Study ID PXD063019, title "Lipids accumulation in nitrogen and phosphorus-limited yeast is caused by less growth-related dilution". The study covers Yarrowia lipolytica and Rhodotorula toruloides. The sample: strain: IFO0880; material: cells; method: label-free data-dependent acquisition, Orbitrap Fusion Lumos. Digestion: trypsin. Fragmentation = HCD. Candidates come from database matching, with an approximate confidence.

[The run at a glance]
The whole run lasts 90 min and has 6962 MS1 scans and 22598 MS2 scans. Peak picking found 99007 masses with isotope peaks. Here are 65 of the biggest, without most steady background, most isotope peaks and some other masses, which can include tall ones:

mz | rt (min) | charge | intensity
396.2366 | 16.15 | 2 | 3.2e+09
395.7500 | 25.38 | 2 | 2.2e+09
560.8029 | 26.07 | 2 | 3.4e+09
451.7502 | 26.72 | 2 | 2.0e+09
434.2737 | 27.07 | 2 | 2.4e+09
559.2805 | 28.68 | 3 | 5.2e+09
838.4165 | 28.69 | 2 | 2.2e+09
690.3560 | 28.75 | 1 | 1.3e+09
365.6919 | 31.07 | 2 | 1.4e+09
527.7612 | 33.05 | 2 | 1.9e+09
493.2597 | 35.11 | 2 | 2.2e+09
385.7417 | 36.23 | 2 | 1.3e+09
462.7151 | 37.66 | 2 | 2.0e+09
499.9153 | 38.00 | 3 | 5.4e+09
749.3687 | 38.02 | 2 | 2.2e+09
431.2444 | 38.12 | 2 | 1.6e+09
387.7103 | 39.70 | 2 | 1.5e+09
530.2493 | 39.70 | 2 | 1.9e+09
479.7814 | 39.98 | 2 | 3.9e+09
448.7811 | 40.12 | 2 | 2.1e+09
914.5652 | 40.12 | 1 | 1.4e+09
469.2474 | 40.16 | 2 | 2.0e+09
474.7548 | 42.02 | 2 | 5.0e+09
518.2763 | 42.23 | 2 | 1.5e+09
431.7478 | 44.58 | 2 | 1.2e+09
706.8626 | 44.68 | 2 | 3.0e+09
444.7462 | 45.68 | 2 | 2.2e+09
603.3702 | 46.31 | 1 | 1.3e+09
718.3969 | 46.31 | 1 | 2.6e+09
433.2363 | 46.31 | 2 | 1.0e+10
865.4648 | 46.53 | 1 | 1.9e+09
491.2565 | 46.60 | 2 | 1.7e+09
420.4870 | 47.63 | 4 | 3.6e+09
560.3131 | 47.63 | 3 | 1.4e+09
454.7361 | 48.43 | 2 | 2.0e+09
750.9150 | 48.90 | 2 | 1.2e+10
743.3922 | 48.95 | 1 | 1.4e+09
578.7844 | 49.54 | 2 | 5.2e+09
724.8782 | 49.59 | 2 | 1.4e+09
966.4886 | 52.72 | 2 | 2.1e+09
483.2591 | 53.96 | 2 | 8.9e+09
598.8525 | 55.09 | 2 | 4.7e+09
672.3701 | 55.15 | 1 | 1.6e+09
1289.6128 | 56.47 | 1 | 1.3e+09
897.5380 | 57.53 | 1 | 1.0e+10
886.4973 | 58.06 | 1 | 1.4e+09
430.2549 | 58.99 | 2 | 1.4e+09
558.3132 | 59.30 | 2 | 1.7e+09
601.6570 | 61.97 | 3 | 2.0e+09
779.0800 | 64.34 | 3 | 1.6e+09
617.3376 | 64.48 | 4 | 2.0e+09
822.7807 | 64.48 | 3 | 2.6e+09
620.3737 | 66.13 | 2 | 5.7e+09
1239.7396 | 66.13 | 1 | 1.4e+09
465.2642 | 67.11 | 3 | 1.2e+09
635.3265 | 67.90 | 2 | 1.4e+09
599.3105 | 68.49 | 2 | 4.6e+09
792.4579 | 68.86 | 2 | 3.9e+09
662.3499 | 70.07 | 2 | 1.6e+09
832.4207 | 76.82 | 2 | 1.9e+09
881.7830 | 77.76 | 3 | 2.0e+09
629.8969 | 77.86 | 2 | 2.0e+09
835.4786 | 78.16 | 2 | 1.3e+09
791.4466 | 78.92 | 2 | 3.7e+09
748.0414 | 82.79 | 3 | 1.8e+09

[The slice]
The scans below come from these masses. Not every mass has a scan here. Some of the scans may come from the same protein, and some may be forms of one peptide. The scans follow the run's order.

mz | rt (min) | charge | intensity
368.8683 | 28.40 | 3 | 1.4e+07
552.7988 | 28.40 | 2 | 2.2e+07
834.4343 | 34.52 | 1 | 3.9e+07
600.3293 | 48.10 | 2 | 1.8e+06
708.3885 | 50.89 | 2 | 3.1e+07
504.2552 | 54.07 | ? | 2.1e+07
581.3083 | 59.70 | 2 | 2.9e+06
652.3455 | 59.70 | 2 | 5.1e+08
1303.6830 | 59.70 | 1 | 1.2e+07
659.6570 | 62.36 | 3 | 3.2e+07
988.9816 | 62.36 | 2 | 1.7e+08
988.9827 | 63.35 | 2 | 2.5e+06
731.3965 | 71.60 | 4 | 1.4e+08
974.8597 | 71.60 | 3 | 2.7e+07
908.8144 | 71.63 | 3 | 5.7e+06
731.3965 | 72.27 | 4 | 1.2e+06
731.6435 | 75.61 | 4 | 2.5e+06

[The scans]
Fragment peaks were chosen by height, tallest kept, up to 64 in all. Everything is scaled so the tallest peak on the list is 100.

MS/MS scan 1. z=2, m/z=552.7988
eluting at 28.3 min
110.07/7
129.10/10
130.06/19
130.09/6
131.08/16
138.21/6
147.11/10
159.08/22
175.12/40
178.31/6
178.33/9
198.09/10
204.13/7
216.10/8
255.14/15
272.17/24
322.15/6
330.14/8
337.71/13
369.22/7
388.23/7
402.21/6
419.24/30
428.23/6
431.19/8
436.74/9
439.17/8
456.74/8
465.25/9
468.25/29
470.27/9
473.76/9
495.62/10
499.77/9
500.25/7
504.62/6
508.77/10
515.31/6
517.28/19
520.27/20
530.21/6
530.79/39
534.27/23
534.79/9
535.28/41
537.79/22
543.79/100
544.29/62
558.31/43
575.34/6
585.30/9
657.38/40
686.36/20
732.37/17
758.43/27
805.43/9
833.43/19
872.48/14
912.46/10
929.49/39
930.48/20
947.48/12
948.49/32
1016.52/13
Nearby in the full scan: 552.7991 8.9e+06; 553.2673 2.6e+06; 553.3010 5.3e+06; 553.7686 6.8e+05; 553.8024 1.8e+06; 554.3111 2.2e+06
Top candidate: ASGNTVRFPR, firm, 99%
From: K Homology domain-containing protein (AAT19DRAFT_13109, A0A2T0ADL2)
What each peak is:
mz,ion
175.12,y1
272.17,y2
419.24,y3
575.34,y4
337.71,y5^2+
388.23,y6^2+
473.76,y8^2+
517.28,y9^2+
159.08,b2
216.10,b3
330.14,b4
431.19,b5
686.36,b7
833.43,b8
930.48,b9
255.14,y2-17
402.21,y3-17
558.31,y4-17
657.38,y5-17
758.43,y6-17
872.48,y7-17
436.74,y7-17^2+
929.49,y8-17
465.25,y8-17^2+
1016.52,y9-17
508.77,y9-17^2+
198.09,b3-18
912.46,b9-18
456.74,b9-18^2+
131.08,a2
805.43,a8
543.79,parent-18^2+
544.29,parent-17^2+

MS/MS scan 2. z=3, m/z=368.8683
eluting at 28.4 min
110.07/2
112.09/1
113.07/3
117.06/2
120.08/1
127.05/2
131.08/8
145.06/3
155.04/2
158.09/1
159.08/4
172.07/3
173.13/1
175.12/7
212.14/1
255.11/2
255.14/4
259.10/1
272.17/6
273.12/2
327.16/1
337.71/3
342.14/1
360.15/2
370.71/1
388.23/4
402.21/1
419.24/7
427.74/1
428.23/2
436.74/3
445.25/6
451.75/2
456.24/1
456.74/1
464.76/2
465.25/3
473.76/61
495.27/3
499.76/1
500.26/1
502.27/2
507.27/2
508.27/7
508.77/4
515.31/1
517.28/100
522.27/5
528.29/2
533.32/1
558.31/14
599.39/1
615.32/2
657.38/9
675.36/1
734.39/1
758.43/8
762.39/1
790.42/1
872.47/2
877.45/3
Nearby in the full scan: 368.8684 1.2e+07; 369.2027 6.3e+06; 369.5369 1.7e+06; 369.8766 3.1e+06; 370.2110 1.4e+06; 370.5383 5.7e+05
The same neutral mass as scan 1, in a different charge state and at about the same time. Shared peaks include scan 1's b2, y1, y2, y3, y5^2+, y6^2+, y8^2+ and y9^2+.
Top candidate: ASGNTVRFPR, firm, 99%
From: K Homology domain-containing protein (AAT19DRAFT_13109, A0A2T0ADL2)
What each peak is:
mz,ion
175.12,y1
272.17,y2
419.24,y3
337.71,y5^2+
388.23,y6^2+
445.25,y7^2+
473.76,y8^2+
517.28,y9^2+
159.08,b2
158.09,y1-17
255.14,y2-17
402.21,y3-17
558.31,y4-17
657.38,y5-17
758.43,y6-17
872.47,y7-17
436.74,y7-17^2+
464.76,y8-18^2+
465.25,y8-17^2+
508.27,y9-18^2+
508.77,y9-17^2+
456.74,b9-18^2+
131.08,a2
117.06,internal SG-28
127.05,internal SG-18
145.06,internal SG
172.07,internal GN
255.11,internal GNT-18
259.10,internal SGN
273.12,internal GNT
360.15,internal SGNT
112.09,Imm-R-17
120.08,Imm-F

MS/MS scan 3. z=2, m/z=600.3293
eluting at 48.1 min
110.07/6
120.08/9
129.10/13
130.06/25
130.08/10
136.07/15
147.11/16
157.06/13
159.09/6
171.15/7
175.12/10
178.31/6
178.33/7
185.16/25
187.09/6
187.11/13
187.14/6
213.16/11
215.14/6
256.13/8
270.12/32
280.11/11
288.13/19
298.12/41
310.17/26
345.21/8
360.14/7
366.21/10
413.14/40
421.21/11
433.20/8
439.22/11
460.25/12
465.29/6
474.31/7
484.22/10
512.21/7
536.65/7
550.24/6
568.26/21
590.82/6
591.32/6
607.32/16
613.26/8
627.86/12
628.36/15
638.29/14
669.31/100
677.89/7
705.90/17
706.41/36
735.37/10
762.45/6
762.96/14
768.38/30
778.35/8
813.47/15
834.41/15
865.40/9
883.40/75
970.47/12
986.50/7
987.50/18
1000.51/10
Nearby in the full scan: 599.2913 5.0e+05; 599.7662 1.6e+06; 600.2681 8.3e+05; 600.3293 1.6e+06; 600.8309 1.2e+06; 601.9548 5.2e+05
Top candidate: LVH[Oxidation]VQFGGAGAK, fair, 75% / other, speculative, 25%
From: K Homology domain-containing protein (AAT19DRAFT_13109, A0A2T0ADL2), if the peptide is right
What each peak is:
mz,ion
147.11,y1
460.25,y6
607.32,y7
735.37,y8
987.50,y10
213.16,b2
366.21,b3
129.10,y1-18
130.08,y1-17
970.47,y10-17
185.16,a2
591.32,parent-18^2+
110.07,Imm-H
120.08,Imm-F

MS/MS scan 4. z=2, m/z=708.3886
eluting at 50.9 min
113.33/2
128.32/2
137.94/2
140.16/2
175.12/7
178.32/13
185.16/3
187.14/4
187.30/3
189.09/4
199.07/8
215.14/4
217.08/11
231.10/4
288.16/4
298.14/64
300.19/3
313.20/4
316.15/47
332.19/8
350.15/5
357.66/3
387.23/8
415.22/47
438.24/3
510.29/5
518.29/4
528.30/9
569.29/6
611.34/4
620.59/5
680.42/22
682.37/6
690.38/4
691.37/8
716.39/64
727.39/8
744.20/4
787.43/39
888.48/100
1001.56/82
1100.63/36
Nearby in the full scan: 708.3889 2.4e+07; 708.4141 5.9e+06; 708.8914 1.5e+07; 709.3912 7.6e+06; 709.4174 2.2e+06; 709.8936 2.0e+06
Top candidate: DTVVITAPTSVANK, firm, 99%
From: K Homology domain-containing protein (AAT19DRAFT_13109, A0A2T0ADL2)
What each peak is:
mz,ion
332.19,y3
518.29,y5
716.39,y7
787.43,y8
888.48,y9
1001.56,y10
1100.63,y11
217.08,b2
316.15,b3
415.22,b4
528.30,b5
199.07,b2-18
298.14,b3-18
510.29,b5-18
611.34,b6-18
682.37,b7-18
189.09,a2
288.16,a3
387.23,a4
300.19,internal TVV

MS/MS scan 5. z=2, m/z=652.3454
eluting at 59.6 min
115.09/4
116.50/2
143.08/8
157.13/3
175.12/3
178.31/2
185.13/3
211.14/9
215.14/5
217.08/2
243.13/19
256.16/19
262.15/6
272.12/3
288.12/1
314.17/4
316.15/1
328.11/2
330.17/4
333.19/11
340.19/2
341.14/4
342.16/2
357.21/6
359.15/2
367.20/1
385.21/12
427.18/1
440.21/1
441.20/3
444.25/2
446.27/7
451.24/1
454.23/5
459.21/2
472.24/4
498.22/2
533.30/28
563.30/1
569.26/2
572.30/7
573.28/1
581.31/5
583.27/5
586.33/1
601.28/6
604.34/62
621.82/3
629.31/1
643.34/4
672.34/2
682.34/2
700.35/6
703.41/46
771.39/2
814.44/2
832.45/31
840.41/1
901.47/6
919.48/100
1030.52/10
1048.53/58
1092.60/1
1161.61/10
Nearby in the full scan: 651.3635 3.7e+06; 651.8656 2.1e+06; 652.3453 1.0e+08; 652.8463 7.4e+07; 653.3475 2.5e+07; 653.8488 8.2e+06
Top candidate: AALESEVASLASR, firm, 99%
From: K Homology domain-containing protein (AAT19DRAFT_13109, A0A2T0ADL2)
What each peak is:
mz,ion
175.12,y1
262.15,y2
333.19,y3
446.27,y4
533.30,y5
604.34,y6
703.41,y7
832.45,y8
919.48,y9
1048.53,y10
1161.61,y11
581.31,y11^2+
143.08,b2
256.16,b3
385.21,b4
472.24,b5
601.28,b6
700.35,b7
771.39,b8
586.33,y6-18
814.44,y8-18
901.47,y9-18
451.24,y9-18^2+
1030.52,y10-18
572.30,y11-18^2+
367.20,b4-18
454.23,b5-18
583.27,b6-18
682.34,b7-18
840.41,b9-18
115.09,a2
357.21,a4
444.25,a5
573.28,a6
643.34,parent-18^2+
157.13,internal AL-28
185.13,internal AL
215.14,internal LE-28
217.08,internal ES
243.13,internal LE
314.17,internal ALE
316.15,internal SEV
330.17,internal LES
459.21,internal LESE

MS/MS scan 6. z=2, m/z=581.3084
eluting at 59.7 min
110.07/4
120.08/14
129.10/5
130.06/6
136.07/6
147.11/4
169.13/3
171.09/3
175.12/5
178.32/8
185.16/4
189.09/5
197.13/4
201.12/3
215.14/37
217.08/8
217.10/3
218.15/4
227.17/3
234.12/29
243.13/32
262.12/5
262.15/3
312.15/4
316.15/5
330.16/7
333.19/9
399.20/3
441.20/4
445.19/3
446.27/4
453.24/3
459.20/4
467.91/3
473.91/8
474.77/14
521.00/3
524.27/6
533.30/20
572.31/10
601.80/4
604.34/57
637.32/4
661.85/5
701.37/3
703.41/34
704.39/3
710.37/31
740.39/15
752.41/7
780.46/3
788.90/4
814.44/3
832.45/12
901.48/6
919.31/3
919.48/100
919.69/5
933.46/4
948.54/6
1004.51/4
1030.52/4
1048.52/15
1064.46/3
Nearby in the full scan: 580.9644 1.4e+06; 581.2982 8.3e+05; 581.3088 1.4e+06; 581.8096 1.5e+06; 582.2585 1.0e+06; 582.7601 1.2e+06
Relative to scan 5, the neutral mass is about 142.07 Da lighter. The two peak together, so the shorter may have broken off the longer in the ion source. Shared peaks include scan 5's y3, y4, y5, y6, y7, y8, y9 and y10. Moved by the same mass: scan 5's b4 to 243.13 (b2 here), b5 to 330.16 (b3 here), b6 to 459.20 (b4 here).
Top candidate: LESEVASLASR, firm, 99%
From: K Homology domain-containing protein (AAT19DRAFT_13109, A0A2T0ADL2)
What each peak is:
mz,ion
175.12,y1
262.15,y2
333.19,y3
446.27,y4
533.30,y5
604.34,y6
703.41,y7
832.45,y8
919.48,y9
1048.52,y10
243.13,b2
330.16,b3
459.20,b4
814.44,y8-18
1030.52,y10-18
312.15,b3-18
441.20,b4-18
215.14,a2
572.31,parent-18^2+
189.09,internal ES-28
201.12,internal SL
217.08,internal ES
445.19,internal ESEV

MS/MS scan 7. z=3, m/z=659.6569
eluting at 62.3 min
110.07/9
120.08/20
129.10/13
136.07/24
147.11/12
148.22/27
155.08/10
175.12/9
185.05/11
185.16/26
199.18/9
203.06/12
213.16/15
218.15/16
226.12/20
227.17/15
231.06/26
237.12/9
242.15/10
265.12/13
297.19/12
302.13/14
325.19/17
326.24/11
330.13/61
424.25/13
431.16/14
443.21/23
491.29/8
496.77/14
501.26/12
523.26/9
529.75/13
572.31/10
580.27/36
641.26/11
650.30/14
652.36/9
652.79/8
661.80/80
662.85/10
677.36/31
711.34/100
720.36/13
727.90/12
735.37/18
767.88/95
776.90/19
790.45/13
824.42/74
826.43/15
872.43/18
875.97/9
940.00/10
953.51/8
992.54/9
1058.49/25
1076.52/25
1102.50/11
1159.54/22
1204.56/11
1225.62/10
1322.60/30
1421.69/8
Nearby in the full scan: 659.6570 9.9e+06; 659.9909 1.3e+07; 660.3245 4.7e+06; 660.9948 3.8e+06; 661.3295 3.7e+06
Top candidate: DDVLLVYTGEHYAGPEAK, firm, 99%
From: K Homology domain-containing protein (AAT19DRAFT_13109, A0A2T0ADL2)
What each peak is:
mz,ion
147.11,y1
218.15,y2
501.26,y5
735.37,y7
872.43,y8
1058.49,y10
529.75,y10^2+
1159.54,y11
580.27,y11^2+
1322.60,y12
661.80,y12^2+
711.34,y13^2+
767.88,y14^2+
824.42,y15^2+
231.06,b2
330.13,b3
443.21,b4
129.10,y1-18
652.79,y12-18^2+
203.06,a2
302.13,a3
155.08,internal GP
185.16,internal VL-28
199.18,internal LL-28
213.16,internal VL
226.12,internal AGP
227.17,internal LL
237.12,internal YT-28
265.12,internal YT
326.24,internal VLL
110.07,Imm-H
136.07,Imm-Y

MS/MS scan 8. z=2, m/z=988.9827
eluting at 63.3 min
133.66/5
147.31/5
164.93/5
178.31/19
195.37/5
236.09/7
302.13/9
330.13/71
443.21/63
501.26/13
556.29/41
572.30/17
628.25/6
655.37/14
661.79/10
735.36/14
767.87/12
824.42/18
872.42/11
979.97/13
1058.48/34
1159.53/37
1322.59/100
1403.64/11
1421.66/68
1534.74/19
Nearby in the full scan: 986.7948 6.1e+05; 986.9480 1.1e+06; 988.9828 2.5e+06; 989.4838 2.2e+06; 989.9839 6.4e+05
The same neutral mass as scan 7, in a different charge state. Shared peaks include that scan's y7, y8, y10, y11, y12, y12^2+, y14^2+ and y15^2+.
Top candidate: DDVLLVYTGEHYAGPEAK, firm, 99%
From: K Homology domain-containing protein (AAT19DRAFT_13109, A0A2T0ADL2)
What each peak is:
mz,ion
501.26,y5
572.30,y6
735.36,y7
872.42,y8
1058.48,y10
1159.53,y11
1322.59,y12
661.79,y12^2+
1421.66,y13
1534.74,y14
767.87,y14^2+
824.42,y15^2+
330.13,b3
443.21,b4
556.29,b5
655.37,b6
1403.64,y13-18
302.13,a3
979.97,parent-18^2+

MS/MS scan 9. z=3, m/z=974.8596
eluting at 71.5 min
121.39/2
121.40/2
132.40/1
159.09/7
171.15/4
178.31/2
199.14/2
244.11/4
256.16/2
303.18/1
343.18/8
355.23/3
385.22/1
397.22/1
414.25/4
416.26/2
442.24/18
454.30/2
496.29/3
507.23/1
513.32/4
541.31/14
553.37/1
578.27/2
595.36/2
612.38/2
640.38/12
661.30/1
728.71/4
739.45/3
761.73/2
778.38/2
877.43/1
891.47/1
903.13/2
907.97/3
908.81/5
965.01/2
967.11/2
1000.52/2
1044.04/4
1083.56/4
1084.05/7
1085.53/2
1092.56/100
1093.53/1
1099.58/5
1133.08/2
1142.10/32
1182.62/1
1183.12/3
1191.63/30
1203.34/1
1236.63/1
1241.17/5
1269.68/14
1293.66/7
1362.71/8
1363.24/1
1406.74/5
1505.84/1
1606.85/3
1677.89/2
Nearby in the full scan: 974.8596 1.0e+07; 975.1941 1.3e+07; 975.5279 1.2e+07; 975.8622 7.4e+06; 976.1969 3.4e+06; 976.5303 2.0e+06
Top candidate: VVWGVVVPSANHATVIGHGAQALQDLQR, firm, 99%
From: K Homology domain-containing protein (AAT19DRAFT_13109, A0A2T0ADL2)
What each peak is:
mz,ion
303.18,y2
416.26,y3
1099.58,y10
1236.63,y11
1293.66,y12
1406.74,y13
1606.85,y15
1677.89,y16
907.97,y17^2+
965.01,y18^2+
1000.52,y19^2+
1044.04,y20^2+
1092.56,y21^2+
1142.10,y22^2+
1191.63,y23^2+
1241.17,y24^2+
1269.68,y25^2+
1362.71,y26^2+
908.81,y26^3+
199.14,b2
385.22,b3
442.24,b4
541.31,b5
640.38,b6
739.45,b7
1083.56,y21-18^2+
1084.05,y21-17^2+
1133.08,y22-18^2+
1182.62,y23-18^2+
1183.12,y23-17^2+
171.15,a2
414.25,a4
513.32,a5
612.38,a6
244.11,internal WG
256.16,internal GVV
343.18,internal VWG
355.23,internal GVVV
507.23,internal PSANH
578.27,internal PSANHA
159.09,Imm-W

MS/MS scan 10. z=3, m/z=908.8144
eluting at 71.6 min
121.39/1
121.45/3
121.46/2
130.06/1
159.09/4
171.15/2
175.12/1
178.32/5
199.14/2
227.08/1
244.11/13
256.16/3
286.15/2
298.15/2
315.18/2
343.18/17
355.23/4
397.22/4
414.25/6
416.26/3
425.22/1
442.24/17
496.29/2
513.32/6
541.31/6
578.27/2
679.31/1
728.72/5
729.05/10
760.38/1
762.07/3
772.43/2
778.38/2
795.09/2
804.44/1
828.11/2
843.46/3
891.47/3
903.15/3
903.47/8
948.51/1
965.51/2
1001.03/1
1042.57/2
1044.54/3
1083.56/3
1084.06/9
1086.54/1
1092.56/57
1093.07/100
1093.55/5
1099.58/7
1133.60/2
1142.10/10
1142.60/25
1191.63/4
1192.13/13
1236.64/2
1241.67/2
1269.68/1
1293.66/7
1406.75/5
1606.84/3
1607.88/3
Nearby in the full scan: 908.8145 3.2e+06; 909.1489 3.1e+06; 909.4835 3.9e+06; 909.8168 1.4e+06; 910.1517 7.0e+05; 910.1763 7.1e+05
Relative to scan 9, the neutral mass is about 198.14 Da lighter. The two peak together, so the shorter may have broken off the longer in the ion source. Recurring here: that scan's y11, y12, y13, y15, y21^2+, y22^2+, y23^2+ and y25^2+. Moved by the same mass: scan 9's b4 to 244.11 (b2 here), b5 to 343.18 (b3 here), b6 to 442.24 (b4 here), b7 to 541.31 (b5 here).
Top candidate: WGVVVPSANHATVIGHGAQALQDLQR, firm, 99%
From: K Homology domain-containing protein (AAT19DRAFT_13109, A0A2T0ADL2)
What each peak is:
mz,ion
175.12,y1
416.26,y3
772.43,y6
843.46,y7
1042.57,y9
1099.58,y10
1236.64,y11
1293.66,y12
1406.75,y13
1606.84,y15
1092.56,y21^2+
1142.10,y22^2+
1191.63,y23^2+
1269.68,y25^2+
244.11,b2
343.18,b3
442.24,b4
541.31,b5
286.15,y2-17
1083.56,y21-18^2+
1084.06,y21-17^2+
315.18,a3
414.25,a4
513.32,a5
903.15,parent-17^3+
171.15,internal VV-28
199.14,internal VV
256.16,internal GVV
355.23,internal GVVV
578.27,internal PSANHA
159.09,Imm-W
1093.07,y21^2+ isotope
1142.60,y22^2+ isotope

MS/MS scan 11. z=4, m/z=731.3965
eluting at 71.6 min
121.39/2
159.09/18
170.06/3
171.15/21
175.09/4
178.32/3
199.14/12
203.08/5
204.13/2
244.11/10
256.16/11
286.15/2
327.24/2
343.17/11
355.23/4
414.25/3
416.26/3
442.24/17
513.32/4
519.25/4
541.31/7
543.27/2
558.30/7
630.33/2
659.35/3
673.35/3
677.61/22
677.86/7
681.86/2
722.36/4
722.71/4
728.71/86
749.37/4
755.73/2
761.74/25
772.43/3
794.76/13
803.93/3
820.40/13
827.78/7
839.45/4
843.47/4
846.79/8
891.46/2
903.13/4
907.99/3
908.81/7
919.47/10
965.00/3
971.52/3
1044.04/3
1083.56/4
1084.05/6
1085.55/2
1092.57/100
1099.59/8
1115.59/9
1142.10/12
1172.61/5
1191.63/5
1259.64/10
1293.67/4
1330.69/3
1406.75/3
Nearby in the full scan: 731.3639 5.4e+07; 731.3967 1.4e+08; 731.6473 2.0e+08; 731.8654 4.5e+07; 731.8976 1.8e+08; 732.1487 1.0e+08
The same neutral mass as scan 9, at another charge and at about the same time. The peaks in common include scan 9's y13, y17^2+, y18^2+, y20^2+, y21^2+, y22^2+, y23^2+ and y26^3+.
Top candidate: VVWGVVVPSANHATVIGHGAQALQDLQR, firm, 99%
From: K Homology domain-containing protein (AAT19DRAFT_13109, A0A2T0ADL2)
What each peak is:
mz,ion
416.26,y3
659.35,y5
772.43,y6
843.47,y7
971.52,y8
1099.59,y10
1293.67,y12
1406.75,y13
803.93,y15^2+
839.45,y16^2+
907.99,y17^2+
965.00,y18^2+
1044.04,y20^2+
1092.57,y21^2+
728.71,y21^3+
1142.10,y22^2+
761.74,y22^3+
1191.63,y23^2+
794.76,y23^3+
827.78,y24^3+
846.79,y25^3+
908.81,y26^3+
681.86,y26^4+
199.14,b2
442.24,b4
541.31,b5
286.15,y2-17
1083.56,y21-18^2+
1084.05,y21-17^2+
171.15,a2
414.25,a4
513.32,a5
244.11,internal WG
256.16,internal GVV
343.17,internal VWG
355.23,internal GVVV
159.09,Imm-W

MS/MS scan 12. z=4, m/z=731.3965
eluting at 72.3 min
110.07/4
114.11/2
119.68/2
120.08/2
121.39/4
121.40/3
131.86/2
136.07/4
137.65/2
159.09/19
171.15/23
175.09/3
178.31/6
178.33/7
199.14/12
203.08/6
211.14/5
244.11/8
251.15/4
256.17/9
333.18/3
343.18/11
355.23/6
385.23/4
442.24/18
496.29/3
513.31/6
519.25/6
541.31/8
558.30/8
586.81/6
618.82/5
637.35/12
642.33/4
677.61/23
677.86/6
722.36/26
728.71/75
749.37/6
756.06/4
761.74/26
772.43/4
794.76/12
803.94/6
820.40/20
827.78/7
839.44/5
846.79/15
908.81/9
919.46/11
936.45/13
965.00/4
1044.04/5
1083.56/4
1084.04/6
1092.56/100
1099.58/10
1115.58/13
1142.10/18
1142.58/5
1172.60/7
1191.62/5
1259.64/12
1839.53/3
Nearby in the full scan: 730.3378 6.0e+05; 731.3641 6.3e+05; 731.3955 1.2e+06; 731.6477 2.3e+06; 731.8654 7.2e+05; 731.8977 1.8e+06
The same precursor as scan 11. Recurring here: that scan's y21^3+, y22^2+, y22^3+, y23^2+, y23^3+, y24^3+, y25^3+ and y26^3+.
Top candidate: VVWGVVVPSANHATVIGHGAQALQDLQR, good, 90%
From: K Homology domain-containing protein (AAT19DRAFT_13109, A0A2T0ADL2)
What each peak is:
mz,ion
772.43,y6
1099.58,y10
618.82,y11^2+
803.94,y15^2+
839.44,y16^2+
965.00,y18^2+
1044.04,y20^2+
1092.56,y21^2+
728.71,y21^3+
1142.10,y22^2+
761.74,y22^3+
1191.62,y23^2+
794.76,y23^3+
827.78,y24^3+
846.79,y25^3+
908.81,y26^3+
199.14,b2
385.23,b3
442.24,b4
541.31,b5
1083.56,y21-18^2+
1084.04,y21-17^2+
171.15,a2
244.11,internal WG
256.17,internal GVV
343.18,internal VWG
355.23,internal GVVV
110.07,Imm-H
159.09,Imm-W

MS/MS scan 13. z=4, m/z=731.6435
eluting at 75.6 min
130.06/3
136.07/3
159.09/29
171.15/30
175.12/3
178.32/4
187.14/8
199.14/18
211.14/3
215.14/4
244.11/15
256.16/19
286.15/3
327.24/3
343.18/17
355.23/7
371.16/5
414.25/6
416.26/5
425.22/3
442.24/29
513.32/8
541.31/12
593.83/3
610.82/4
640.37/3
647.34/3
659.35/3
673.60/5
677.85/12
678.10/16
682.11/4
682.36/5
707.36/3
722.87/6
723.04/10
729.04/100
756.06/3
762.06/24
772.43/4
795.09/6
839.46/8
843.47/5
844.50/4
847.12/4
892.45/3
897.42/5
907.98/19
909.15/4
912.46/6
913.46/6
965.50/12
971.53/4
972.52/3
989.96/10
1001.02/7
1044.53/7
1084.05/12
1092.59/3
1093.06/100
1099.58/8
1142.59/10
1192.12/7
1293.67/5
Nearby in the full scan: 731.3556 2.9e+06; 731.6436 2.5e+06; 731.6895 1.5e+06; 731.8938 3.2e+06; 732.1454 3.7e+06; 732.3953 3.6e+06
Relative to scan 9, this peptide measures about 0.99 Da heavier. Recurring here: that scan's b2, b4, b5, b6, y3, y10, y12 and y17^2+. Shifted by that mass, divided by the ion's charge: that scan's y18^2+ to 965.50, y19^2+ to 1001.02, y20^2+ to 1044.53, y21^2+ to 1093.06, y22^2+ to 1142.59.
Top candidate: VVWGVVVPSAN[Deamidated]HATVIGHGAQALQDLQR, firm, 98%
From: K Homology domain-containing protein (AAT19DRAFT_13109, A0A2T0ADL2)
What each peak is:
mz,ion
175.12,y1
416.26,y3
659.35,y5
772.43,y6
843.47,y7
971.53,y8
1099.58,y10
1293.67,y12
647.34,y12^2+
839.46,y16^2+
907.98,y17^2+
965.50,y18^2+
1001.02,y19^2+
1044.53,y20^2+
1093.06,y21^2+
729.04,y21^3+
1142.59,y22^2+
762.06,y22^3+
1192.12,y23^2+
795.09,y23^3+
847.12,y25^3+
909.15,y26^3+
682.11,y26^4+
199.14,b2
442.24,b4
541.31,b5
640.37,b6
286.15,y2-17
1084.05,y21-18^2+
171.15,a2
414.25,a4
513.32,a5
244.11,internal WG
256.16,internal GVV
343.18,internal VWG
355.23,internal GVVV
371.16,internal PSAN[Deamidated]
159.09,Imm-W
682.36,y26^4+ isotope

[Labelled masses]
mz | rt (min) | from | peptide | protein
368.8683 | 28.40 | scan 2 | ASGNTVRFPR | K Homology domain-containing protein (A0A2T0ADL2)
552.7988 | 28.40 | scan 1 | ASGNTVRFPR | K Homology domain-containing protein (A0A2T0ADL2)
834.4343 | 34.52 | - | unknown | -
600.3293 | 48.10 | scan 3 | LVH[Oxidation]VQFGGAGAK (uncertain) | K Homology domain-containing protein (A0A2T0ADL2), if the peptide is right
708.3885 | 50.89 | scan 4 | DTVVITAPTSVANK | K Homology domain-containing protein (A0A2T0ADL2)
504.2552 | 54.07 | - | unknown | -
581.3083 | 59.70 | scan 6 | LESEVASLASR | K Homology domain-containing protein (A0A2T0ADL2)
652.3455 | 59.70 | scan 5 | AALESEVASLASR | K Homology domain-containing protein (A0A2T0ADL2)
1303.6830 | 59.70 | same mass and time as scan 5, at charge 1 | AALESEVASLASR | K Homology domain-containing protein (A0A2T0ADL2)
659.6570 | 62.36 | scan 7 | DDVLLVYTGEHYAGPEAK | K Homology domain-containing protein (A0A2T0ADL2)
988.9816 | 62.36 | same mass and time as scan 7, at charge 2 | DDVLLVYTGEHYAGPEAK | K Homology domain-containing protein (A0A2T0ADL2)
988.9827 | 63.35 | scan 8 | DDVLLVYTGEHYAGPEAK | K Homology domain-containing protein (A0A2T0ADL2)
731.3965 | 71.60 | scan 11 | VVWGVVVPSANHATVIGHGAQALQDLQR | K Homology domain-containing protein (A0A2T0ADL2)
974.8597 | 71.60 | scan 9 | VVWGVVVPSANHATVIGHGAQALQDLQR | K Homology domain-containing protein (A0A2T0ADL2)
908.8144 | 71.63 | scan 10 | WGVVVPSANHATVIGHGAQALQDLQR | K Homology domain-containing protein (A0A2T0ADL2)
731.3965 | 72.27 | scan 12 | VVWGVVVPSANHATVIGHGAQALQDLQR | K Homology domain-containing protein (A0A2T0ADL2)
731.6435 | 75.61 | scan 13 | VVWGVVVPSAN[Deamidated]HATVIGHGAQALQDLQR | K Homology domain-containing protein (A0A2T0ADL2)

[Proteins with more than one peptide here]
- Scans 1, 2, 4, 5, 6, 7, 8, 9, 10, 11, 12 and 13: 7 peptides of K Homology domain-containing protein (AAT19DRAFT_13109, A0A2T0ADL2). These scans cover residues 622-639, 1013-1022, 1028-1041 and 1044-1084 of its 1363 residues. Scan 3 may belong here too.